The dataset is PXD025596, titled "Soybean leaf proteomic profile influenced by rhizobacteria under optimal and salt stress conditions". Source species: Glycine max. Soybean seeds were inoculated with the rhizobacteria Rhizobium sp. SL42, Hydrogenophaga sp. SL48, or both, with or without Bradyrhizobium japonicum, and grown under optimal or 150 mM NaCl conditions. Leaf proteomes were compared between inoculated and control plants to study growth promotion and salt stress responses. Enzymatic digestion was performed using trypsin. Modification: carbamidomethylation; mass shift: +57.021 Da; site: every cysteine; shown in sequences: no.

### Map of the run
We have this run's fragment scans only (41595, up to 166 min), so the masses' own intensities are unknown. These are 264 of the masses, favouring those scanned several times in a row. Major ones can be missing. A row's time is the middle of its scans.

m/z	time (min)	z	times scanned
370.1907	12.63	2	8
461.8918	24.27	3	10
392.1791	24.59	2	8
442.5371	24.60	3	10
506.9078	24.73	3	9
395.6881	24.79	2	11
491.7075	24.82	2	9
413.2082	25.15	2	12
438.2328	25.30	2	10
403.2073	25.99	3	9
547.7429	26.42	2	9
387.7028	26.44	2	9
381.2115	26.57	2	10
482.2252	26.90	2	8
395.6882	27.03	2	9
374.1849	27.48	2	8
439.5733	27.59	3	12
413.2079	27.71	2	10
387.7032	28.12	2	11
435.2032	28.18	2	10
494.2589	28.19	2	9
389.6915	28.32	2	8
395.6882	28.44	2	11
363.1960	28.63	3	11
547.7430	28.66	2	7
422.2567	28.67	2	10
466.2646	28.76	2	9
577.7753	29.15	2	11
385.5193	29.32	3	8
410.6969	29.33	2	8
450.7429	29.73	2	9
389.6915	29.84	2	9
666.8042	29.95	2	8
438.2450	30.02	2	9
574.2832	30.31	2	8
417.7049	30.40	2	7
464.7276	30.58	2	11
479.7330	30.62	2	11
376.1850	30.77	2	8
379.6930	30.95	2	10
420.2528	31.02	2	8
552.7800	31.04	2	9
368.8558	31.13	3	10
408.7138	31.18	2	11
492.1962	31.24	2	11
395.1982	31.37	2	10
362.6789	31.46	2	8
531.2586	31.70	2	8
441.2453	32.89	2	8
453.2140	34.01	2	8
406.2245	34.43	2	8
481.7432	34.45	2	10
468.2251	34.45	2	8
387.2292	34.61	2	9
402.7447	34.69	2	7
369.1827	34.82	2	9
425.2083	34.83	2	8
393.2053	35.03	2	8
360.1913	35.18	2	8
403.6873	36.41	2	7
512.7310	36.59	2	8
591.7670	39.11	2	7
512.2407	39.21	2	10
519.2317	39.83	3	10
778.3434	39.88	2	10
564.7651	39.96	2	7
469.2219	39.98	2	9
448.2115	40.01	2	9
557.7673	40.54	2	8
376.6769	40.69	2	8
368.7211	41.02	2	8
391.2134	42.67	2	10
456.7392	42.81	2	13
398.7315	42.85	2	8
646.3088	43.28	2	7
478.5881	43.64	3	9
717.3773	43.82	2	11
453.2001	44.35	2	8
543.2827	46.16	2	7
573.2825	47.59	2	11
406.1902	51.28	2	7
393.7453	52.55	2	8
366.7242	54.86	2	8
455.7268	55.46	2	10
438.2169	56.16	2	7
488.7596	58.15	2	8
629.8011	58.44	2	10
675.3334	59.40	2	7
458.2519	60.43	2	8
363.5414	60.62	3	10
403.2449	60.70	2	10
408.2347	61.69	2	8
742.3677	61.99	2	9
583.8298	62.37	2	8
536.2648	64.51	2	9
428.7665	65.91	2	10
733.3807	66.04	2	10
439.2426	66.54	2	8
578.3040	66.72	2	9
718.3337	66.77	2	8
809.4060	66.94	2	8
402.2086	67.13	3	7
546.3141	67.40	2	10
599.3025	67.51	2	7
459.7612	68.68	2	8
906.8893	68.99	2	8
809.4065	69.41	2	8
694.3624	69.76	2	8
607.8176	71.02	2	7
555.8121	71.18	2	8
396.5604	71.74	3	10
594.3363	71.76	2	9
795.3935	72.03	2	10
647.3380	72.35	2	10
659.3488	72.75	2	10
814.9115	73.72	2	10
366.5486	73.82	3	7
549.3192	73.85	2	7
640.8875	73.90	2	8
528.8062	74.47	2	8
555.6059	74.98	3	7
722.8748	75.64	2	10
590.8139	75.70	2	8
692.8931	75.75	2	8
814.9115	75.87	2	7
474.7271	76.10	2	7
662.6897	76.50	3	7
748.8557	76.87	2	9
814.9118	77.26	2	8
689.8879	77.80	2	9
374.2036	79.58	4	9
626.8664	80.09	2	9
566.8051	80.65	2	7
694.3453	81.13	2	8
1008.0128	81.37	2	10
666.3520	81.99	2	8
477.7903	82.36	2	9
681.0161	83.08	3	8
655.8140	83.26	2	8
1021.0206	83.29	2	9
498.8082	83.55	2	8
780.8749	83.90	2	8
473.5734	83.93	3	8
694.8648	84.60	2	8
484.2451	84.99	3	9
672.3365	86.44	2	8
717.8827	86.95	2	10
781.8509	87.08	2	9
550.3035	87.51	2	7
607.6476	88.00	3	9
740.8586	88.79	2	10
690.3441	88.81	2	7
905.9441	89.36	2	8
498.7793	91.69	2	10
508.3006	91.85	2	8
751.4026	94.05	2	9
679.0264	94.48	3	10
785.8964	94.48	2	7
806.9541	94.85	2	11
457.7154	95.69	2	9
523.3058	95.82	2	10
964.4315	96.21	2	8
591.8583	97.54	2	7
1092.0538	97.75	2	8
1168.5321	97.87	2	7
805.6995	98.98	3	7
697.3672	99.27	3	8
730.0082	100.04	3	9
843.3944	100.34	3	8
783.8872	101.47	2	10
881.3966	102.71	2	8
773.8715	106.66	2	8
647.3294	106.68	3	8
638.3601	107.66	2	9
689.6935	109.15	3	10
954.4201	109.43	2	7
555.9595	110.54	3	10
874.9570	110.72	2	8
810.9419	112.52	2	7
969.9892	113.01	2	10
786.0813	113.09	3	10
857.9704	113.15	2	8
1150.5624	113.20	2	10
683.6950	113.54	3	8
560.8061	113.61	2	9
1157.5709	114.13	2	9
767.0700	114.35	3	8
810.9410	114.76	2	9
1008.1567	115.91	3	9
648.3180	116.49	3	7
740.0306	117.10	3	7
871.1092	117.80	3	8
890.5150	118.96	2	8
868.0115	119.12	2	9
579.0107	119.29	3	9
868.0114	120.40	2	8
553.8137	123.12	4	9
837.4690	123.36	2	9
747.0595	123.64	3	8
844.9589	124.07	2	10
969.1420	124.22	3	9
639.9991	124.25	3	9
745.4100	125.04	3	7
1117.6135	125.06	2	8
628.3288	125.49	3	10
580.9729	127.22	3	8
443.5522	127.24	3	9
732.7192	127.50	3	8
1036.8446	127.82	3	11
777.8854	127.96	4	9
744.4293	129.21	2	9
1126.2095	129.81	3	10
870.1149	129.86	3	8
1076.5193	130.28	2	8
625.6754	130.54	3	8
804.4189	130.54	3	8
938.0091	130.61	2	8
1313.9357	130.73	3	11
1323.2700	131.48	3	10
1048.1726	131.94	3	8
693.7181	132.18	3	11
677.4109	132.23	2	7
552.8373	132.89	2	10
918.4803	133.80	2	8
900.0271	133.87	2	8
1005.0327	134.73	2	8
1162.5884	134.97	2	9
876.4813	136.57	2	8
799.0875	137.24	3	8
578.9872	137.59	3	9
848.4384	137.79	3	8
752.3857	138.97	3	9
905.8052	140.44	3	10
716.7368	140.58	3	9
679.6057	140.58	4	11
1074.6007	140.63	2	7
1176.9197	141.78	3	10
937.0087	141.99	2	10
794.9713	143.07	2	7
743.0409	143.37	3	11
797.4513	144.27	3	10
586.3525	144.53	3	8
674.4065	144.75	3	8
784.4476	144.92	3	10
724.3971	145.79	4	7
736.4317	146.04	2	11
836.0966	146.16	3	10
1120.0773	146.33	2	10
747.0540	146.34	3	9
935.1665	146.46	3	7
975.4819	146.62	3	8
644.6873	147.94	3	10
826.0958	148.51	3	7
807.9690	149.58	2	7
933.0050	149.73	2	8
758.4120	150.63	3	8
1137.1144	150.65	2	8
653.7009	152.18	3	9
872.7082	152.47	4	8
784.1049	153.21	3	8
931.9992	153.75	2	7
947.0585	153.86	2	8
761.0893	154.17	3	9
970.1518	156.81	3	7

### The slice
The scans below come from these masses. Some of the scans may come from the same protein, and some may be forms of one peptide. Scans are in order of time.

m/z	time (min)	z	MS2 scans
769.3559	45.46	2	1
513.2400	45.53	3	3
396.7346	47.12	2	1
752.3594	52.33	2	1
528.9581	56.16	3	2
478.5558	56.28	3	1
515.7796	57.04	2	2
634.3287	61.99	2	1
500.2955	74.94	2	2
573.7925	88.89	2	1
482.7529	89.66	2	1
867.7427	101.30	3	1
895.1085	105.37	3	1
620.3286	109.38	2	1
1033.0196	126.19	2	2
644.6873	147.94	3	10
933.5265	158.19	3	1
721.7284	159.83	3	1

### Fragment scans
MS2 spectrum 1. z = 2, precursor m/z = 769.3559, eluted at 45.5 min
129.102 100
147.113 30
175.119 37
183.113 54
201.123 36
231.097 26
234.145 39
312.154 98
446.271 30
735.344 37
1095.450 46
Match: VTEIMNDKDEESK - fairly high
Protein: Elongation factor Tu, chloroplastic (TUFB1, P46280)
Labelled peaks:
129.102 100 y1-H2O
147.113 30 y1
175.119 37 unknown
183.113 54 b2-H2O
201.123 36 b2
231.097 26 internal TE
234.145 39 y2
312.154 98 b3-H2O
446.271 30 unknown
735.344 37 y6
1095.450 46 y9

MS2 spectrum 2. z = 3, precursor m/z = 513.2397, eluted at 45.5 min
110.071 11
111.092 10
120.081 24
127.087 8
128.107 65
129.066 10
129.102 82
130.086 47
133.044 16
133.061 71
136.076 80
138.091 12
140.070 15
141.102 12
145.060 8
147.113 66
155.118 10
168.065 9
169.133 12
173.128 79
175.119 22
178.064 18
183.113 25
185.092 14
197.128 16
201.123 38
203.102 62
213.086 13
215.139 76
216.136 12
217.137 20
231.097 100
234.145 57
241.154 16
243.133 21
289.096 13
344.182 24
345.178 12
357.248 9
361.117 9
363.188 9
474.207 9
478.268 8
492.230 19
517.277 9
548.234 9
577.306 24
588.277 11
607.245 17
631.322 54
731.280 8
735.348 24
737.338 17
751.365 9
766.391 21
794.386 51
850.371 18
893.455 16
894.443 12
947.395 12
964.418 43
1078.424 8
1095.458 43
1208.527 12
Same neutral mass as scan 1, in a different charge state and at about the same time. Shared peaks include that scan's b2, y1, y2, y6 and y9.
Match: VTEIMNDKDEESK - high
Protein: Elongation factor Tu, chloroplastic (TUFB1, P46280)
Labelled peaks:
110.071 11 unknown
111.092 10 unknown
120.081 24 unknown
127.087 8 unknown
128.107 65 unknown
129.066 10 unknown
129.102 82 y1-H2O
130.086 47 y1-NH3
133.044 16 unknown
133.061 71 unknown
136.076 80 unknown
138.091 12 unknown
140.070 15 unknown
141.102 12 unknown
145.060 8 unknown
147.113 66 y1
155.118 10 unknown
168.065 9 unknown
169.133 12 unknown
173.128 79 a2
175.119 22 unknown
178.064 18 unknown
183.113 25 b2-H2O
185.092 14 unknown
197.128 16 unknown
201.123 38 b2
203.102 62 unknown
213.086 13 unknown
215.139 76 unknown
216.136 12 y2-H2O
217.137 20 unknown
231.097 100 unknown
234.145 57 y2
241.154 16 unknown
243.133 21 unknown
289.096 13 unknown
344.182 24 internal TEI
345.178 12 y3-H2O
357.248 9 unknown
361.117 9 internal MND
363.188 9 y3
474.207 9 y8-NH3(2+)
478.268 8 unknown
492.230 19 y4
517.277 9 unknown
548.234 9 y9(2+)
577.306 24 unknown
588.277 11 unknown
607.245 17 y5
631.322 54 unknown
731.280 8 unknown
735.348 24 y6
737.338 17 unknown
751.365 9 unknown
766.391 21 unknown
794.386 51 unknown
850.371 18 y7
893.455 16 unknown
894.443 12 unknown
947.395 12 y8-NH3
964.418 43 y8
1078.424 8 y9-NH3
1095.458 43 y9
1208.527 12 y10

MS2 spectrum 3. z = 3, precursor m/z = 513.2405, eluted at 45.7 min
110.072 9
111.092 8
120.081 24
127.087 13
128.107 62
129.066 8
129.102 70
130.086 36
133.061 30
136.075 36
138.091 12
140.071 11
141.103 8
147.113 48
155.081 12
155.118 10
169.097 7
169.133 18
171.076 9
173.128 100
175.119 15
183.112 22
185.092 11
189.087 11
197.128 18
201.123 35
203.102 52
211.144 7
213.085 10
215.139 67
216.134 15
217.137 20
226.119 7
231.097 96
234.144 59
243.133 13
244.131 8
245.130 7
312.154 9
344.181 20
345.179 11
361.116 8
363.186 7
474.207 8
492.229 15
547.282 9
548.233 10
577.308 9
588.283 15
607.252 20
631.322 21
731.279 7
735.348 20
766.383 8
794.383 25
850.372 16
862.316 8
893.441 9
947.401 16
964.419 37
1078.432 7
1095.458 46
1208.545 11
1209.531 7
The same precursor as scan 2 and at about the same time. The peaks in common include scan 2's y4, y5, y6, y7, y8, y9, y9(2+) and y10.
Match: VTEIMNDKDEESK - high
Protein: Elongation factor Tu, chloroplastic (TUFB1, P46280)
Labelled peaks:
110.072 9 unknown
111.092 8 unknown
120.081 24 unknown
127.087 13 unknown
128.107 62 unknown
129.066 8 unknown
129.102 70 y1-H2O
130.086 36 y1-NH3
133.061 30 unknown
136.075 36 unknown
138.091 12 unknown
140.071 11 unknown
141.103 8 unknown
147.113 48 y1
155.081 12 unknown
155.118 10 unknown
169.097 7 unknown
169.133 18 unknown
171.076 9 unknown
173.128 100 a2
175.119 15 unknown
183.112 22 b2-H2O
185.092 11 unknown
189.087 11 unknown
197.128 18 unknown
201.123 35 b2
203.102 52 unknown
211.144 7 unknown
213.085 10 unknown
215.139 67 unknown
216.134 15 y2-H2O
217.137 20 unknown
226.119 7 unknown
231.097 96 unknown
234.144 59 y2
243.133 13 unknown
244.131 8 unknown
245.130 7 unknown
312.154 9 b3-H2O
344.181 20 internal TEI
345.179 11 y3-H2O
361.116 8 internal MND
363.186 7 y3
474.207 8 unknown
492.229 15 y4
547.282 9 unknown
548.233 10 y9(2+)
577.308 9 unknown
588.283 15 unknown
607.252 20 y5
631.322 21 unknown
731.279 7 unknown
735.348 20 y6
766.383 8 unknown
794.383 25 unknown
850.372 16 y7
862.316 8 unknown
893.441 9 unknown
947.401 16 y8-NH3
964.419 37 y8
1078.432 7 y9-NH3
1095.458 46 y9
1208.545 11 y10
1209.531 7 unknown

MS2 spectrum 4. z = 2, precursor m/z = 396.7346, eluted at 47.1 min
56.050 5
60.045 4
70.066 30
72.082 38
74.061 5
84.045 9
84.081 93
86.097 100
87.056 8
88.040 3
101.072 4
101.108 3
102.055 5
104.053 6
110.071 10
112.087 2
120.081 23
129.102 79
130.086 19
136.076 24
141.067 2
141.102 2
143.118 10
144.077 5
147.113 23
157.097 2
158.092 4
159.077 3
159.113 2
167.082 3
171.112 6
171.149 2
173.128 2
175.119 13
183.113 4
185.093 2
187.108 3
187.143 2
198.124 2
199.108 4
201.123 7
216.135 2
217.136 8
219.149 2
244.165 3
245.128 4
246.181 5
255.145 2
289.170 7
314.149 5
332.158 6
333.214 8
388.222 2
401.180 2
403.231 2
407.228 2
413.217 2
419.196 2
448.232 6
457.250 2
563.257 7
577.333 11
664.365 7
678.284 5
Match: KSPFSVK - fairly high
Protein: PdxS/SNZ N-terminal domain-containing protein (LOC100816306, I1M1P1)
Labelled peaks:
56.050 5 unknown
60.045 4 Imm-S
70.066 30 Imm-P
72.082 38 Imm-V
74.061 5 unknown
84.045 9 unknown
84.081 93 Imm-K-NH3
86.097 100 unknown
87.056 8 unknown
88.040 3 unknown
101.072 4 unknown
101.108 3 a1
102.055 5 unknown
104.053 6 unknown
110.071 10 unknown
112.087 2 unknown
120.081 23 Imm-F
129.102 79 y1-H2O
130.086 19 y1-NH3
136.076 24 unknown
141.067 2 unknown
141.102 2 unknown
143.118 10 unknown
144.077 5 unknown
147.113 23 y1
157.097 2 unknown
158.092 4 unknown
159.077 3 unknown
159.113 2 unknown
167.082 3 unknown
171.112 6 unknown
171.149 2 unknown
173.128 2 unknown
175.119 13 unknown
183.113 4 unknown
185.093 2 unknown
187.108 3 unknown
187.143 2 unknown
198.124 2 b2-H2O
199.108 4 b2-NH3
201.123 7 unknown
216.135 2 b2
217.136 8 unknown
219.149 2 unknown
244.165 3 unknown
245.128 4 unknown
246.181 5 y2
255.145 2 unknown
289.170 7 y5(2+)
314.149 5 internal SPF-H2O
332.158 6 internal SPF
333.214 8 y3
388.222 2 parent-NH3(2+)
401.180 2 unknown
403.231 2 unknown
407.228 2 unknown
413.217 2 unknown
419.196 2 unknown
448.232 6 unknown
457.250 2 unknown
563.257 7 unknown
577.333 11 y5
664.365 7 y6
678.284 5 unknown

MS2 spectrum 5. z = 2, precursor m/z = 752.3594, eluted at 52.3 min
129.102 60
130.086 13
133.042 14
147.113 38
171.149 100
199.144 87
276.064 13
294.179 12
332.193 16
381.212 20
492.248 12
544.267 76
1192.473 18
Match: VVIDCATSNPDGQK - fairly high
Protein: a variant or close relative of ATP citrate synthase (LOC100818180, I1JC43)
Labelled peaks:
129.102 60 y1-H2O
130.086 13 y1-NH3
133.042 14 Imm-C(cam)
147.113 38 y1
171.149 100 a2
199.144 87 b2
276.064 13 internal DC
294.179 12 unknown
332.193 16 y3
381.212 20 unknown
492.248 12 unknown
544.267 76 y5
1192.473 18 y11

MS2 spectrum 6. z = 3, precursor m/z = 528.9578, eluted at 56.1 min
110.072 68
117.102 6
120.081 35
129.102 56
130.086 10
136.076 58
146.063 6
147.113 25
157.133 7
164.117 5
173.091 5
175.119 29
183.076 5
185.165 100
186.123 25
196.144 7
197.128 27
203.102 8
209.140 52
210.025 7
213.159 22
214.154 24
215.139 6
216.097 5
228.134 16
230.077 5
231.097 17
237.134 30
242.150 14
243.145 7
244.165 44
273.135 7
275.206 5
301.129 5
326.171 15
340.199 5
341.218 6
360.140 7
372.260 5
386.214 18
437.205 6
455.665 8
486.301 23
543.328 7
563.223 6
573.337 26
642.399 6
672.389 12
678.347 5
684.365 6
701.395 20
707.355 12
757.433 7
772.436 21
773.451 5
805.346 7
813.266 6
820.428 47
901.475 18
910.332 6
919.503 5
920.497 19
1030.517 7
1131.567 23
Match: IVQLTEEAQSNKPK - high
Protein: P-type ATPase A domain-containing protein (SOYCTA, A0A0R0K0B7)
Labelled peaks:
110.072 68 unknown
117.102 6 unknown
120.081 35 unknown
129.102 56 y1-H2O
130.086 10 y1-NH3
136.076 58 unknown
146.063 6 unknown
147.113 25 y1
157.133 7 unknown
164.117 5 unknown
173.091 5 unknown
175.119 29 unknown
183.076 5 unknown
185.165 100 a2
186.123 25 unknown
196.144 7 unknown
197.128 27 unknown
203.102 8 unknown
209.140 52 unknown
210.025 7 unknown
213.159 22 b2
214.154 24 unknown
215.139 6 unknown
216.097 5 unknown
228.134 16 unknown
230.077 5 unknown
231.097 17 unknown
237.134 30 unknown
242.150 14 unknown
243.145 7 unknown
244.165 44 y2
273.135 7 unknown
275.206 5 unknown
301.129 5 unknown
326.171 15 unknown
340.199 5 internal NKP
341.218 6 b3
360.140 7 internal TEE
372.260 5 y3
386.214 18 unknown
437.205 6 unknown
455.665 8 unknown
486.301 23 y4
543.328 7 unknown
563.223 6 unknown
573.337 26 y5
642.399 6 unknown
672.389 12 unknown
678.347 5 y12-NH3(2+)
684.365 6 y6-NH3
701.395 20 y6
707.355 12 unknown
757.433 7 unknown
772.436 21 y7
773.451 5 unknown
805.346 7 unknown
813.266 6 unknown
820.428 47 unknown
901.475 18 y8
910.332 6 unknown
919.503 5 unknown
920.497 19 unknown
1030.517 7 y9
1131.567 23 y10

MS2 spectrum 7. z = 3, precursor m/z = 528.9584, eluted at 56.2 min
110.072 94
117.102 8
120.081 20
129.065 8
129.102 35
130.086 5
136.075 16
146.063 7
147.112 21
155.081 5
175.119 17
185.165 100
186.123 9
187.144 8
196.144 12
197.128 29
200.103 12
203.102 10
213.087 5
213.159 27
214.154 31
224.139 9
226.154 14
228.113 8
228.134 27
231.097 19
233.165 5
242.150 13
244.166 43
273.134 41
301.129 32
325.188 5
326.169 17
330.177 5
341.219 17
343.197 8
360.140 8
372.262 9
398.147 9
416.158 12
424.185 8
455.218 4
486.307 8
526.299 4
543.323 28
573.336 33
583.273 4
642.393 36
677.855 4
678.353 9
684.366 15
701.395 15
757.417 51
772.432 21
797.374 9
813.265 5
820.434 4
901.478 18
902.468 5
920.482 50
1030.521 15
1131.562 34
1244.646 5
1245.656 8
The same precursor as scan 6 and at about the same time. The peaks in common include scan 6's y3, y4, y5, y6, y7, y8, y9 and y10.
Match: IVQLTEEAQSNKPK - high
Protein: P-type ATPase A domain-containing protein (SOYCTA, A0A0R0K0B7)
Labelled peaks:
110.072 94 unknown
117.102 8 unknown
120.081 20 unknown
129.065 8 unknown
129.102 35 y1-H2O
130.086 5 y1-NH3
136.075 16 unknown
146.063 7 unknown
147.112 21 y1
155.081 5 unknown
175.119 17 unknown
185.165 100 a2
186.123 9 unknown
187.144 8 unknown
196.144 12 unknown
197.128 29 unknown
200.103 12 unknown
203.102 10 unknown
213.087 5 unknown
213.159 27 b2
214.154 31 unknown
224.139 9 unknown
226.154 14 y2-H2O
228.113 8 unknown
228.134 27 unknown
231.097 19 unknown
233.165 5 unknown
242.150 13 unknown
244.166 43 y2
273.134 41 unknown
301.129 32 unknown
325.188 5 internal QLT-H2O
326.169 17 unknown
330.177 5 internal SNK
341.219 17 b3
343.197 8 internal QLT
360.140 8 internal TEE
372.262 9 y3
398.147 9 unknown
416.158 12 unknown
424.185 8 unknown
455.218 4 unknown
486.307 8 y4
526.299 4 unknown
543.323 28 unknown
573.336 33 y5
583.273 4 unknown
642.393 36 unknown
677.855 4 y12-H2O(2+)
678.353 9 y12-NH3(2+)
684.366 15 y6-NH3
701.395 15 y6
757.417 51 unknown
772.432 21 y7
797.374 9 unknown
813.265 5 unknown
820.434 4 unknown
901.478 18 y8
902.468 5 unknown
920.482 50 unknown
1030.521 15 y9
1131.562 34 y10
1244.646 5 y11
1245.656 8 unknown
Likely co-fragmented peptide: HYDVPISAR (2+, m/z 529.28): 175.12 y1, 301.13 b2, 416.16 b3, 543.32 y5, 642.39 y6, 757.42 y7, 920.48 y8

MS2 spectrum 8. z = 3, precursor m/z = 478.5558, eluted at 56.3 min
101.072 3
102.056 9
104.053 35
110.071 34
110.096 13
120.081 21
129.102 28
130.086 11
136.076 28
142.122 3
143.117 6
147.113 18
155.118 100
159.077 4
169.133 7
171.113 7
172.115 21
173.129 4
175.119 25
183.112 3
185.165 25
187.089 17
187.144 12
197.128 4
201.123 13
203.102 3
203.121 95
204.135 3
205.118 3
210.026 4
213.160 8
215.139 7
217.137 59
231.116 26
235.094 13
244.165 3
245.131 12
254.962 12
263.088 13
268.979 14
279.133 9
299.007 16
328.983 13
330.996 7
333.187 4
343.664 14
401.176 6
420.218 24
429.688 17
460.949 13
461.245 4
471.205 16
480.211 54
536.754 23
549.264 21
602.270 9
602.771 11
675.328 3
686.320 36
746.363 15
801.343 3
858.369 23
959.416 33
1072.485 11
Match: VMMLTGDHESSAR - high
Protein: P-type ATPase A domain-containing protein (SOYCTA, A0A0R0K0B7)
Labelled peaks:
101.072 3 unknown
102.056 9 Imm-E
104.053 35 Imm-M
110.071 34 Imm-H
110.096 13 unknown
120.081 21 unknown
129.102 28 unknown
130.086 11 unknown
136.076 28 unknown
142.122 3 unknown
143.117 6 unknown
147.113 18 unknown
155.118 100 unknown
159.077 4 internal TG
169.133 7 unknown
171.113 7 unknown
172.115 21 unknown
173.129 4 unknown
175.119 25 y1
183.112 3 unknown
185.165 25 unknown
187.089 17 unknown
187.144 12 internal LT-CO
197.128 4 internal LT-H2O
201.123 13 unknown
203.102 3 unknown
203.121 95 a2
204.135 3 unknown
205.118 3 unknown
210.026 4 unknown
213.160 8 unknown
215.139 7 internal LT
217.137 59 internal ML-CO
231.116 26 b2
235.094 13 internal MM-CO
244.165 3 unknown
245.131 12 internal ML
254.962 12 unknown
263.088 13 internal MM
268.979 14 unknown
279.133 9 unknown
299.007 16 unknown
328.983 13 unknown
330.996 7 unknown
333.187 4 y3
343.664 14 y6(2+)
401.176 6 y7(2+)
420.218 24 y4
429.688 17 y8(2+)
460.949 13 unknown
461.245 4 unknown
471.205 16 y9-H2O(2+)
480.211 54 y9(2+)
536.754 23 y10(2+)
549.264 21 y5
602.270 9 y11(2+)
602.771 11 y11(2+) isotope
675.328 3 unknown
686.320 36 y6
746.363 15 unknown
801.343 3 y7
858.369 23 y8
959.416 33 y9
1072.485 11 unknown

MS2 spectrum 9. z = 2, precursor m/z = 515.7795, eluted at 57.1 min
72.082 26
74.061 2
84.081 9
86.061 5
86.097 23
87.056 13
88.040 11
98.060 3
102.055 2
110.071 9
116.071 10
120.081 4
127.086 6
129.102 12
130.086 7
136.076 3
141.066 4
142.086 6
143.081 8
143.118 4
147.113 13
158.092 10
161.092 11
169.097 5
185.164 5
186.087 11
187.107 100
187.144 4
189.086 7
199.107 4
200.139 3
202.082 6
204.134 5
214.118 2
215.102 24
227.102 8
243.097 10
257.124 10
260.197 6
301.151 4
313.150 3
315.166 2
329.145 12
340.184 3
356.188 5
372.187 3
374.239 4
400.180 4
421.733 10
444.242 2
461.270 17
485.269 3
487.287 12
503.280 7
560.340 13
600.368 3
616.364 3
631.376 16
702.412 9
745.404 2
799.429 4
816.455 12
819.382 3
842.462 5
Match: DVNAAVSNIK - high
Protein: a variant or close relative of Tubulin alpha chain (LOC100806907, I1KSD0)
Labelled peaks:
72.082 26 Imm-V
74.061 2 unknown
84.081 9 Imm-K-NH3
86.061 5 unknown
86.097 23 Imm-L/I
87.056 13 Imm-N
88.040 11 a1
98.060 3 unknown
102.055 2 unknown
110.071 9 unknown
116.071 10 unknown
120.081 4 unknown
127.086 6 unknown
129.102 12 y1-H2O
130.086 7 y1-NH3
136.076 3 unknown
141.066 4 unknown
142.086 6 unknown
143.081 8 internal AA
143.118 4 unknown
147.113 13 y1
158.092 10 internal NA-CO
161.092 11 unknown
169.097 5 unknown
185.164 5 unknown
186.087 11 internal NA
187.107 100 a2
187.144 4 unknown
189.086 7 unknown
199.107 4 unknown
200.139 3 unknown
202.082 6 internal SN
204.134 5 unknown
214.118 2 internal VN
215.102 24 b2
227.102 8 unknown
243.097 10 unknown
257.124 10 internal NAA
260.197 6 y2
301.151 4 a3
313.150 3 unknown
315.166 2 internal SNI
329.145 12 b3
340.184 3 unknown
356.188 5 unknown
372.187 3 a4
374.239 4 y3
400.180 4 b4
421.733 10 unknown
444.242 2 y4-NH3
461.270 17 y4
485.269 3 unknown
487.287 12 unknown
503.280 7 unknown
560.340 13 y5
600.368 3 unknown
616.364 3 unknown
631.376 16 y6
702.412 9 y7
745.404 2 unknown
799.429 4 y8-NH3
816.455 12 y8
819.382 3 unknown
842.462 5 unknown

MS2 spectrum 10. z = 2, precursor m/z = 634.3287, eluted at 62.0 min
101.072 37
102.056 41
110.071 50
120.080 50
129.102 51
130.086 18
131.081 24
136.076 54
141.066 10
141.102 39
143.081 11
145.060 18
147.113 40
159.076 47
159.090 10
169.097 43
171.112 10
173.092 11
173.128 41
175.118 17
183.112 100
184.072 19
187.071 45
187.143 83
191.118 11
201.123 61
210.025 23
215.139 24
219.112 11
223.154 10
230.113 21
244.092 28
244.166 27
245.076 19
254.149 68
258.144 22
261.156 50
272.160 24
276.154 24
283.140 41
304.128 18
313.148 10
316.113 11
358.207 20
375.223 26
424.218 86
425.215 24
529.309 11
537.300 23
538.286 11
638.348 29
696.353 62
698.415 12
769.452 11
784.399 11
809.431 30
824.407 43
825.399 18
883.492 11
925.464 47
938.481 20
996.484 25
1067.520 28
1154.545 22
Match: ISAATGETIYGGK - high
Protein: MD-2-related lipid-recognition domain-containing protein (LOC100818265, C6TFA8)
Labelled peaks:
101.072 37 unknown
102.056 41 Imm-E
110.071 50 unknown
120.080 50 unknown
129.102 51 y1-H2O
130.086 18 y1-NH3
131.081 24 unknown
136.076 54 Imm-Y
141.066 10 unknown
141.102 39 unknown
143.081 11 unknown
145.060 18 unknown
147.113 40 y1
159.076 47 unknown
159.090 10 unknown
169.097 43 unknown
171.112 10 unknown
173.092 11 unknown
173.128 41 a2
175.118 17 unknown
183.112 100 b2-H2O
184.072 19 unknown
187.071 45 unknown
187.143 83 unknown
191.118 11 unknown
201.123 61 b2
210.025 23 unknown
215.139 24 unknown
219.112 11 unknown
223.154 10 unknown
230.113 21 internal SAA
244.092 28 unknown
244.166 27 a3
245.076 19 unknown
254.149 68 b3-H2O
258.144 22 unknown
261.156 50 y3
272.160 24 b3
276.154 24 unknown
283.140 41 unknown
304.128 18 unknown
313.148 10 unknown
316.113 11 unknown
358.207 20 unknown
375.223 26 unknown
424.218 86 y4
425.215 24 unknown
529.309 11 unknown
537.300 23 y5
538.286 11 unknown
638.348 29 y6
696.353 62 unknown
698.415 12 unknown
769.452 11 unknown
784.399 11 unknown
809.431 30 unknown
824.407 43 y8
825.399 18 unknown
883.492 11 unknown
925.464 47 y9
938.481 20 unknown
996.484 25 y10
1067.520 28 y11
1154.545 22 unknown
Likely co-fragmented peptide: GSGEEIGTYVEK (2+, m/z 634.80): 145.06 b2, 276.15 y2, 375.22 y3, 538.29 y4, 696.35 y6, 938.48 y8

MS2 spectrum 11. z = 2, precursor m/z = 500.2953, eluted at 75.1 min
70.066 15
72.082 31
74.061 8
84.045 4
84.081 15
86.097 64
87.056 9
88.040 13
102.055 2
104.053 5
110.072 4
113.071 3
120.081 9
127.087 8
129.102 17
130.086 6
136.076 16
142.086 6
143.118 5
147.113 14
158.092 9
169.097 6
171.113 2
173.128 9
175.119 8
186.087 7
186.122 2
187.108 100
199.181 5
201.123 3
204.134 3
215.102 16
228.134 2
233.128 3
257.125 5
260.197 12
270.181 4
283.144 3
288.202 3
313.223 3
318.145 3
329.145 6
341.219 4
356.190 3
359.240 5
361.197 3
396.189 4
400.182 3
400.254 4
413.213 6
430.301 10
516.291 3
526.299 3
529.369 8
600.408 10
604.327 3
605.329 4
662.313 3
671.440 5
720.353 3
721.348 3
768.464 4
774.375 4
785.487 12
Match: DVNAAVGIIK - high
Protein: a variant or close relative of Tubulin alpha chain (LOC100806907, I1KSD0)
Labelled peaks:
70.066 15 unknown
72.082 31 Imm-V
74.061 8 unknown
84.045 4 unknown
84.081 15 Imm-K-NH3
86.097 64 Imm-L/I
87.056 9 Imm-N
88.040 13 a1
102.055 2 unknown
104.053 5 unknown
110.072 4 unknown
113.071 3 unknown
120.081 9 unknown
127.087 8 unknown
129.102 17 y1-H2O
130.086 6 y1-NH3
136.076 16 unknown
142.086 6 unknown
143.118 5 internal AV-CO
147.113 14 y1
158.092 9 internal NA-CO
169.097 6 unknown
171.113 2 internal AV
173.128 9 unknown
175.119 8 unknown
186.087 7 internal NA
186.122 2 unknown
187.108 100 a2
199.181 5 unknown
201.123 3 unknown
204.134 3 unknown
215.102 16 b2
228.134 2 internal AVG
233.128 3 unknown
257.125 5 internal NAA
260.197 12 y2
270.181 4 internal VGI
283.144 3 unknown
288.202 3 unknown
313.223 3 unknown
318.145 3 unknown
329.145 6 b3
341.219 4 internal AVGI
356.190 3 internal VNAA
359.240 5 unknown
361.197 3 unknown
396.189 4 unknown
400.182 3 b4
400.254 4 unknown
413.213 6 unknown
430.301 10 y4
516.291 3 unknown
526.299 3 unknown
529.369 8 y5
600.408 10 y6
604.327 3 unknown
605.329 4 unknown
662.313 3 unknown
671.440 5 y7
720.353 3 unknown
721.348 3 unknown
768.464 4 y8-NH3
774.375 4 unknown
785.487 12 y8

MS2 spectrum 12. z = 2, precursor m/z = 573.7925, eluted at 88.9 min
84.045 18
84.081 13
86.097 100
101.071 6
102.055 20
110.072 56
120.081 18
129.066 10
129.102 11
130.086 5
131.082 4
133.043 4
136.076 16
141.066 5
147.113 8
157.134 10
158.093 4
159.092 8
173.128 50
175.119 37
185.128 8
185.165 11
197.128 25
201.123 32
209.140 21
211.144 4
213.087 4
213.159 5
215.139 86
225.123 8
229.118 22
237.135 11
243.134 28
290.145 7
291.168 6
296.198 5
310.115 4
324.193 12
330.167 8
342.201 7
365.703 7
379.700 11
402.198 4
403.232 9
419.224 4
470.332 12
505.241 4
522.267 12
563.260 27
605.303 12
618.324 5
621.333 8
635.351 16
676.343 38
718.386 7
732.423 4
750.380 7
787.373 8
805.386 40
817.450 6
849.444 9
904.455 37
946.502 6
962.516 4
Match: EIVELCLDR - high
Protein: a variant or close relative of Tubulin alpha chain (LOC100806907, I1KSD0)
Labelled peaks:
84.045 18 Imm-E-H2O
84.081 13 unknown
86.097 100 Imm-L/I
101.071 6 unknown
102.055 20 a1
110.072 56 unknown
120.081 18 unknown
129.066 10 unknown
129.102 11 unknown
130.086 5 unknown
131.082 4 unknown
133.043 4 Imm-C(cam)
136.076 16 unknown
141.066 5 unknown
147.113 8 unknown
157.134 10 unknown
158.093 4 y1-NH3
159.092 8 unknown
173.128 50 unknown
175.119 37 y1
185.128 8 unknown
185.165 11 internal IV-CO
197.128 25 unknown
201.123 32 internal VE-CO
209.140 21 unknown
211.144 4 unknown
213.087 4 unknown
213.159 5 internal IV
215.139 86 a2
225.123 8 b2-H2O
229.118 22 internal VE
237.135 11 unknown
243.134 28 b2
290.145 7 y2
291.168 6 unknown
296.198 5 unknown
310.115 4 unknown
324.193 12 b3-H2O
330.167 8 unknown
342.201 7 b3
365.703 7 unknown
379.700 11 unknown
402.198 4 unknown
403.232 9 y3
419.224 4 unknown
470.332 12 unknown
505.241 4 unknown
522.267 12 unknown
563.260 27 y4
605.303 12 unknown
618.324 5 unknown
621.333 8 unknown
635.351 16 unknown
676.343 38 y5
718.386 7 unknown
732.423 4 unknown
750.380 7 unknown
787.373 8 y6-H2O
805.386 40 y6
817.450 6 unknown
849.444 9 unknown
904.455 37 y7
946.502 6 unknown
962.516 4 unknown

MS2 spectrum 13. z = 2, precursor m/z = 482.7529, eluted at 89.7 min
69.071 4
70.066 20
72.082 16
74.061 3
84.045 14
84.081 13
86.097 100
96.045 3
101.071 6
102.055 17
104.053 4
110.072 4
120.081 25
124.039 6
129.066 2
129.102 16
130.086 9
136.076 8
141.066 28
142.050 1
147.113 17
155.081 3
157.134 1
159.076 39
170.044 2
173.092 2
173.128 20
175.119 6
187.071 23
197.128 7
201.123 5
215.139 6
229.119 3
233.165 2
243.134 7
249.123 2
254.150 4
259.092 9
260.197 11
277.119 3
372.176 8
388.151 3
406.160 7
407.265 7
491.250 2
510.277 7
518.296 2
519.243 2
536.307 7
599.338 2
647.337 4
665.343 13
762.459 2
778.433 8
Match: GEIEEFLK - high
Protein: ATP citrate synthase (LOC100818180, I1JC43)
Labelled peaks:
69.071 4 unknown
70.066 20 unknown
72.082 16 unknown
74.061 3 unknown
84.045 14 Imm-E-H2O
84.081 13 Imm-K-NH3
86.097 100 Imm-L/I
96.045 3 unknown
101.071 6 unknown
102.055 17 Imm-E
104.053 4 unknown
110.072 4 unknown
120.081 25 Imm-F
124.039 6 unknown
129.066 2 unknown
129.102 16 y1-H2O
130.086 9 y1-NH3
136.076 8 unknown
141.066 28 unknown
142.050 1 unknown
147.113 17 y1
155.081 3 unknown
157.134 1 unknown
159.076 39 a2
170.044 2 unknown
173.092 2 unknown
173.128 20 unknown
175.119 6 unknown
187.071 23 b2
197.128 7 unknown
201.123 5 unknown
215.139 6 internal EI-CO
229.119 3 unknown
233.165 2 unknown
243.134 7 internal EI
249.123 2 internal EF-CO
254.150 4 unknown
259.092 9 internal EE
260.197 11 y2
277.119 3 internal EF
372.176 8 internal EIE
388.151 3 internal EEF-H2O
406.160 7 internal EEF
407.265 7 y3
491.250 2 unknown
510.277 7 unknown
518.296 2 y4-H2O
519.243 2 internal IEEF
536.307 7 y4
599.338 2 unknown
647.337 4 y5-H2O
665.343 13 y5
762.459 2 unknown
778.433 8 y6

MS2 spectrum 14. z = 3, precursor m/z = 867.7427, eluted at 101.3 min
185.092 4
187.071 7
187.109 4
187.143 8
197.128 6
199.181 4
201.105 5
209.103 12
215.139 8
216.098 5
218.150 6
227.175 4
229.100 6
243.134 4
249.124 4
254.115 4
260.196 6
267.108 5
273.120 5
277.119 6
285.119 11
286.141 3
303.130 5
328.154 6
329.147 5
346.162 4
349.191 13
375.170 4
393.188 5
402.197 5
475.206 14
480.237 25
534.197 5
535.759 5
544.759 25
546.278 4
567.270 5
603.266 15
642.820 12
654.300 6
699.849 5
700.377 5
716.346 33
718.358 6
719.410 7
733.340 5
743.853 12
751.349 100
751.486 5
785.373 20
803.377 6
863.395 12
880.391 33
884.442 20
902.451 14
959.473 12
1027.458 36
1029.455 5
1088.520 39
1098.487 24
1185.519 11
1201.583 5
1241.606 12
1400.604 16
Match: AHHEQLSVGEITNSAFEPSSMMAK - high
Protein: a variant or close relative of Tubulin alpha chain (LOC100806907, I1KSD0)
Labelled peaks:
185.092 4 internal PS
187.071 7 internal GE
187.109 4 internal SV
187.143 8 internal IT-CO
197.128 6 internal IT-H2O
199.181 4 unknown
201.105 5 unknown
209.103 12 b2
215.139 8 internal IT
216.098 5 internal TN
218.150 6 y2
227.175 4 unknown
229.100 6 b4-H2O(2+)
243.134 4 internal EI
249.124 4 internal FE-CO
254.115 4 unknown
260.196 6 unknown
267.108 5 internal HE
273.120 5 internal NSA
277.119 6 internal FE
285.119 11 internal TNS-H2O
286.141 3 internal VGE
303.130 5 internal TNS
328.154 6 b3-H2O
329.147 5 unknown
346.162 4 b3
349.191 13 y3
375.170 4 unknown
393.188 5 b7-H2O(2+)
402.197 5 b7(2+)
475.206 14 b4
480.237 25 y4
534.197 5 unknown
535.759 5 b10-H2O(2+)
544.759 25 b10(2+)
546.278 4 unknown
567.270 5 y5
603.266 15 b5
642.820 12 b12-H2O(2+)
654.300 6 y6
699.849 5 b13-H2O(2+)
700.377 5 unknown
716.346 33 b6
718.358 6 unknown
719.410 7 unknown
733.340 5 y7-H2O
743.853 12 b14-NH3(2+)
751.349 100 y7
751.486 5 unknown
785.373 20 b7-H2O
803.377 6 b7
863.395 12 unknown
880.391 33 y8
884.442 20 b8-H2O
902.451 14 b8
959.473 12 b9
1027.458 36 y9
1029.455 5 unknown
1088.520 39 b10
1098.487 24 y10
1185.519 11 y11
1201.583 5 b11
1241.606 12 unknown
1400.604 16 y13

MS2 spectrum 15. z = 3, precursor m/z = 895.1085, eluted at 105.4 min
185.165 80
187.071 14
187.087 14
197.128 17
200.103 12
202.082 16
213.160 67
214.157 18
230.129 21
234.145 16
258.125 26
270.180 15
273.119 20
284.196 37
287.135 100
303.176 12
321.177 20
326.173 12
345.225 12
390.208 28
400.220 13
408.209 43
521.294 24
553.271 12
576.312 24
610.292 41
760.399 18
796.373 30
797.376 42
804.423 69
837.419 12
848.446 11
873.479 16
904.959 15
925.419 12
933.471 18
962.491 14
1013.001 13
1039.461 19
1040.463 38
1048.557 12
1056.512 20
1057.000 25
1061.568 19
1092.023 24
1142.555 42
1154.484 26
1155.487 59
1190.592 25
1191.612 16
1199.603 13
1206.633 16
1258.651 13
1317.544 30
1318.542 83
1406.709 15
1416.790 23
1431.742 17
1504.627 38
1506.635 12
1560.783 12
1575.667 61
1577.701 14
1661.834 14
Match: SAQITASTDFTELQEKEPWLSSSK - high
Protein: ATP citrate synthase (LOC100818180, I1JC43)
Labelled peaks:
185.165 80 unknown
187.071 14 unknown
187.087 14 unknown
197.128 17 unknown
200.103 12 unknown
202.082 16 unknown
213.160 67 unknown
214.157 18 unknown
230.129 21 unknown
234.145 16 y2
258.125 26 unknown
270.180 15 unknown
273.119 20 unknown
284.196 37 unknown
287.135 100 b3
303.176 12 unknown
321.177 20 y3
326.173 12 unknown
345.225 12 unknown
390.208 28 unknown
400.220 13 b4
408.209 43 y4
521.294 24 y5
553.271 12 unknown
576.312 24 unknown
610.292 41 unknown
760.399 18 unknown
796.373 30 unknown
797.376 42 unknown
804.423 69 y7
837.419 12 unknown
848.446 11 unknown
873.479 16 unknown
904.959 15 y15(2+)
925.419 12 unknown
933.471 18 y8
962.491 14 unknown
1013.001 13 y17(2+)
1039.461 19 unknown
1040.463 38 unknown
1048.557 12 unknown
1056.512 20 y18(2+)
1057.000 25 unknown
1061.568 19 y9
1092.023 24 y19(2+)
1142.555 42 y20(2+)
1154.484 26 unknown
1155.487 59 unknown
1190.592 25 y10
1191.612 16 unknown
1199.603 13 unknown
1206.633 16 unknown
1258.651 13 unknown
1317.544 30 unknown
1318.542 83 unknown
1406.709 15 unknown
1416.790 23 unknown
1431.742 17 y12
1504.627 38 unknown
1506.635 12 unknown
1560.783 12 y13
1575.667 61 unknown
1577.701 14 unknown
1661.834 14 y14
Likely co-fragmented peptide: VIAWYDNEWGYSQR (2+, m/z 893.91): 213.16 b2, 284.20 b3, 303.18 y2, 390.21 y3, 553.27 y4, 610.29 y5, 796.37 y6, 925.42 y7, 1039.46 y8, 1154.48 y9, 1317.54 y10

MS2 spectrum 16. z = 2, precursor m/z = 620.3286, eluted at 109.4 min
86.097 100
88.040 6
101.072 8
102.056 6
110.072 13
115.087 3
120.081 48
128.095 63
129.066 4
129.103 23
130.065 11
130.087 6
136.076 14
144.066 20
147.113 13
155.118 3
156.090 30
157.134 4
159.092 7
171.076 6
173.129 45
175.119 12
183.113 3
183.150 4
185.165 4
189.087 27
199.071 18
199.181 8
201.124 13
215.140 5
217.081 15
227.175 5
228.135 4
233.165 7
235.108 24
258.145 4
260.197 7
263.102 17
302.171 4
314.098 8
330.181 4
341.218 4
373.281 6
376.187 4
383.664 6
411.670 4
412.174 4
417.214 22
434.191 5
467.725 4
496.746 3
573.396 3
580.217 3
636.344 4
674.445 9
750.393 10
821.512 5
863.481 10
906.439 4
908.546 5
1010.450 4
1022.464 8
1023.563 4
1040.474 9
Match: DTDSFTSLLLK - high
Protein: Short-chain dehydrogenase/reductase (LOC100804943, I1KIE4)
Labelled peaks:
86.097 100 Imm-L/I
88.040 6 a1
101.072 8 unknown
102.056 6 unknown
110.072 13 unknown
115.087 3 unknown
120.081 48 Imm-F
128.095 63 unknown
129.066 4 unknown
129.103 23 y1-H2O
130.065 11 unknown
130.087 6 y1-NH3
136.076 14 unknown
144.066 20 unknown
147.113 13 y1
155.118 3 unknown
156.090 30 unknown
157.134 4 unknown
159.092 7 unknown
171.076 6 unknown
173.129 45 unknown
175.119 12 unknown
183.113 3 unknown
183.150 4 unknown
185.165 4 unknown
189.087 27 a2
199.071 18 b2-H2O
199.181 8 unknown
201.124 13 unknown
215.140 5 unknown
217.081 15 b2
227.175 5 unknown
228.135 4 unknown
233.165 7 unknown
235.108 24 unknown
258.145 4 unknown
260.197 7 y2
263.102 17 unknown
302.171 4 internal TSL
314.098 8 b3-H2O
330.181 4 unknown
341.218 4 unknown
373.281 6 y3
376.187 4 unknown
383.664 6 unknown
411.670 4 unknown
412.174 4 unknown
417.214 22 unknown
434.191 5 unknown
467.725 4 unknown
496.746 3 unknown
573.396 3 y5
580.217 3 unknown
636.344 4 unknown
674.445 9 y6
750.393 10 unknown
821.512 5 y7
863.481 10 unknown
906.439 4 unknown
908.546 5 y8
1010.450 4 unknown
1022.464 8 unknown
1023.563 4 y9
1040.474 9 unknown

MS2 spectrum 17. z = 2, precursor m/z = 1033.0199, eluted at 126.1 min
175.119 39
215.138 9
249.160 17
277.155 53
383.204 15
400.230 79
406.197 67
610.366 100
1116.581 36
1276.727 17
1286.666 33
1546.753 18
Match: IYELMEAVDDYIPIPQR - high
Protein: Elongation factor Tu, chloroplastic (TUFB1, P46280)
Labelled peaks:
175.119 39 y1
215.138 9 unknown
249.160 17 a2
277.155 53 b2
383.204 15 y3-NH3
400.230 79 y3
406.197 67 b3
610.366 100 y5
1116.581 36 unknown
1276.727 17 unknown
1286.666 33 y11
1546.753 18 y13

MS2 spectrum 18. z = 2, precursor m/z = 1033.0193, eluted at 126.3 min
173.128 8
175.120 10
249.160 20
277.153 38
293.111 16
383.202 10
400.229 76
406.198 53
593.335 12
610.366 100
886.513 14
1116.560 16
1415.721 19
Same precursor as scan 17 and at about the same time. The peaks in common include that scan's b2, b3, y1, y3 and y5.
Match: IYELMEAVDDYIPIPQR - high
Protein: Elongation factor Tu, chloroplastic (TUFB1, P46280)
Labelled peaks:
173.128 8 unknown
175.120 10 y1
249.160 20 a2
277.153 38 b2
293.111 16 internal YE
383.202 10 y3-NH3
400.229 76 y3
406.198 53 b3
593.335 12 y5-NH3
610.366 100 y5
886.513 14 y7
1116.560 16 y9
1415.721 19 y12

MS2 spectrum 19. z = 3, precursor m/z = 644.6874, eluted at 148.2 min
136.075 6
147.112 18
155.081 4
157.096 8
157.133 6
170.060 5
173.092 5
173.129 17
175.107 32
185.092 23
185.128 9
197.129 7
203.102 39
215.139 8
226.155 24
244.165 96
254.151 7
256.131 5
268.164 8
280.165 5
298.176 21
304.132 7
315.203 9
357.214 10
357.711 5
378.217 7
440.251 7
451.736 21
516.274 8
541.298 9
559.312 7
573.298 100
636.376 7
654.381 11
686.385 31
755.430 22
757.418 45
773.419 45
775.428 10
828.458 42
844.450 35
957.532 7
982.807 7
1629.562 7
Match: TTLTAALTMALASLGNSAPK - fairly high
Protein: Elongation factor Tu, chloroplastic (TUFB1, P46280)
Labelled peaks:
136.075 6 unknown
147.112 18 y1
155.081 4 internal TA-H2O
157.096 8 unknown
157.133 6 internal AL-CO
170.060 5 unknown
173.092 5 internal TA
173.129 17 unknown
175.107 32 a2
185.092 23 b2-H2O
185.128 9 internal AL
197.129 7 internal TL-H2O
203.102 39 b2
215.139 8 internal TL
226.155 24 y2-H2O
244.165 96 y2
254.151 7 unknown
256.131 5 internal SAP
268.164 8 unknown
280.165 5 unknown
298.176 21 b3-H2O
304.132 7 internal TMA
315.203 9 y3
357.214 10 internal LTAA
357.711 5 unknown
378.217 7 unknown
440.251 7 unknown
451.736 21 unknown
516.274 8 y5
541.298 9 b6-H2O
559.312 7 b6
573.298 100 y6
636.376 7 unknown
654.381 11 b7-H2O
686.385 31 y7
755.430 22 b8-H2O
757.418 45 unknown
773.419 45 y8
775.428 10 unknown
828.458 42 unknown
844.450 35 y9
957.532 7 y10
982.807 7 unknown
1629.562 7 unknown

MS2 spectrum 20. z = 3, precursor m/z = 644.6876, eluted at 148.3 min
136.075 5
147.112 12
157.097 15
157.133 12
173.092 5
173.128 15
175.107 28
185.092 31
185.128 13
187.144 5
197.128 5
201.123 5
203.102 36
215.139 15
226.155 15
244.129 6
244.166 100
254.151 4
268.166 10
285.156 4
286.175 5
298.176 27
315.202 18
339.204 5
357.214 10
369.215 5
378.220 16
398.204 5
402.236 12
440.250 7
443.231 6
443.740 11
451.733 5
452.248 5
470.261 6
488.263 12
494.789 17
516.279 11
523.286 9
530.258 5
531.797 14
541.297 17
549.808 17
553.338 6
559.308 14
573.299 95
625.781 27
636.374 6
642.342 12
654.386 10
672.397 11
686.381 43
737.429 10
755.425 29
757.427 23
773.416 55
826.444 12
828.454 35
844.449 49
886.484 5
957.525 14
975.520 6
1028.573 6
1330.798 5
The same precursor as scan 19 and at about the same time. Recurring here: that scan's y2, y3, y5, y6, y7, y8, y9 and y10.
Match: TTLTAALTMALASLGNSAPK - high
Protein: Elongation factor Tu, chloroplastic (TUFB1, P46280)
Labelled peaks:
136.075 5 unknown
147.112 12 y1
157.097 15 unknown
157.133 12 internal AL-CO
173.092 5 internal TA
173.128 15 internal SL-CO
175.107 28 a2
185.092 31 b2-H2O
185.128 13 internal AL
187.144 5 internal TL-CO
197.128 5 internal TL-H2O
201.123 5 internal SL
203.102 36 b2
215.139 15 internal TL
226.155 15 y2-H2O
244.129 6 internal TAA
244.166 100 y2
254.151 4 unknown
268.166 10 internal LTA-H2O
285.156 4 internal LGN
286.175 5 internal LTA
298.176 27 b3-H2O
315.202 18 y3
339.204 5 unknown
357.214 10 internal LTAA
369.215 5 unknown
378.220 16 unknown
398.204 5 unknown
402.236 12 y4
440.250 7 unknown
443.231 6 unknown
443.740 11 unknown
451.733 5 unknown
452.248 5 unknown
470.261 6 b5-H2O
488.263 12 b5
494.789 17 unknown
516.279 11 y5
523.286 9 unknown
530.258 5 unknown
531.797 14 unknown
541.297 17 b6-H2O
549.808 17 unknown
553.338 6 unknown
559.308 14 b6
573.299 95 y6
625.781 27 unknown
636.374 6 unknown
642.342 12 unknown
654.386 10 b7-H2O
672.397 11 b7
686.381 43 y7
737.429 10 unknown
755.425 29 b8-H2O
757.427 23 unknown
773.416 55 y8
826.444 12 y9-H2O
828.454 35 unknown
844.449 49 y9
886.484 5 unknown
957.525 14 y10
975.520 6 b10
1028.573 6 y11
1330.798 5 unknown

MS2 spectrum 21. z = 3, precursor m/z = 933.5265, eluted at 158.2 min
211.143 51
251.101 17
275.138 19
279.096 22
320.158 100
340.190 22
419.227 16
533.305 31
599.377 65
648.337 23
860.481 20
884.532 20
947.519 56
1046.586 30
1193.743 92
Match: TAFVPTGMSLTSEIVAPLVATLPLEIK - low
Protein: ATP citrate synthase (LOC100818180, I1JC43), if the peptide is right
Labelled peaks:
211.143 51 internal PL
251.101 17 unknown
275.138 19 unknown
279.096 22 unknown
320.158 100 b3
340.190 22 unknown
419.227 16 b4
533.305 31 unknown
599.377 65 y5
648.337 23 unknown
860.481 20 unknown
884.532 20 y8
947.519 56 unknown
1046.586 30 unknown
1193.743 92 y11

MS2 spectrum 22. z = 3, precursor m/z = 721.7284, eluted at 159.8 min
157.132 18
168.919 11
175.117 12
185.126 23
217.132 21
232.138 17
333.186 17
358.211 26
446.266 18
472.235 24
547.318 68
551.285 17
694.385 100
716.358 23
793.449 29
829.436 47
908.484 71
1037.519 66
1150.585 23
Match: QTELPFLLAIEDVFTITGR - high
Protein: Elongation factor Tu, chloroplastic (TUFB1, P46280)
Labelled peaks:
157.132 18 internal LA-CO
168.919 11 unknown
175.117 12 y1
185.126 23 internal LA
217.132 21 unknown
232.138 17 y2
333.186 17 y3
358.211 26 internal LPF
446.266 18 y4
472.235 24 b4
547.318 68 y5
551.285 17 b5-H2O
694.385 100 y6
716.358 23 b6
793.449 29 y7
829.436 47 b7
908.484 71 y8
1037.519 66 y9
1150.585 23 y10

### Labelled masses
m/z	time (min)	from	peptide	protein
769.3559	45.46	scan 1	VTEIMNDKDEESK	TUFB1
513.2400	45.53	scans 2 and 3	VTEIMNDKDEESK	TUFB1
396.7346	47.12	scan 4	KSPFSVK	PdxS/SNZ N-terminal domain-containing protein (I1M1P1)
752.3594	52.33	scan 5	VVIDCATSNPDGQK	a variant or close relative of ATP citrate synthase (I1JC43)
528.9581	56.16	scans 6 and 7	IVQLTEEAQSNKPK	SOYCTA
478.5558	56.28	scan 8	VMMLTGDHESSAR	SOYCTA
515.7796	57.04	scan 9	DVNAAVSNIK	a variant or close relative of Tubulin alpha chain (I1KSD0)
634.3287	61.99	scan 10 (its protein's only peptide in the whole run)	ISAATGETIYGGK	MD-2-related lipid-recognition domain-containing protein (C6TFA8) (rests on one peptide)
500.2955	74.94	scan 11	DVNAAVGIIK	a variant or close relative of Tubulin alpha chain (I1KSD0)
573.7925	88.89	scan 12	EIVELCLDR	a variant or close relative of Tubulin alpha chain (I1KSD0)
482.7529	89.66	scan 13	GEIEEFLK	ATP citrate synthase (I1JC43)
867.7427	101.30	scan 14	AHHEQLSVGEITNSAFEPSSMMAK	a variant or close relative of Tubulin alpha chain (I1KSD0)
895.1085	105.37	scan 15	SAQITASTDFTELQEKEPWLSSSK	ATP citrate synthase (I1JC43)
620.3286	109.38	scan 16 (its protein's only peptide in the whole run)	DTDSFTSLLLK	Short-chain dehydrogenase/reductase (I1KIE4) (rests on one peptide)
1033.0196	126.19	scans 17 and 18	IYELMEAVDDYIPIPQR	TUFB1
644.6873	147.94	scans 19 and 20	TTLTAALTMALASLGNSAPK	TUFB1
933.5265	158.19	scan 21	TAFVPTGMSLTSEIVAPLVATLPLEIK (uncertain)	ATP citrate synthase (I1JC43), if the peptide is right
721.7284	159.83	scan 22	QTELPFLLAIEDVFTITGR	TUFB1

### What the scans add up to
- Scans 1, 2, 3, 17, 18, 19, 20 and 22: 4 peptides of Elongation factor Tu, chloroplastic (TUFB1, P46280). These scans cover residues 96-115, 269-304 and 422-434 of its 479 residues.
- Scans 5, 13 and 15: 3 peptides of ATP citrate synthase (LOC100818180, I1JC43) or of its close relatives. Scan 21 may belong here too.
- Scans 6, 7 and 8: 2 peptides of P-type ATPase A domain-containing protein (SOYCTA, A0A0R0K0B7). These scans cover residues 347-360 and 638-650 of its 832 residues.
- Scans 9, 11, 12 and 14: 4 peptides of Tubulin alpha chain (LOC100806907, I1KSD0) or of its close relatives.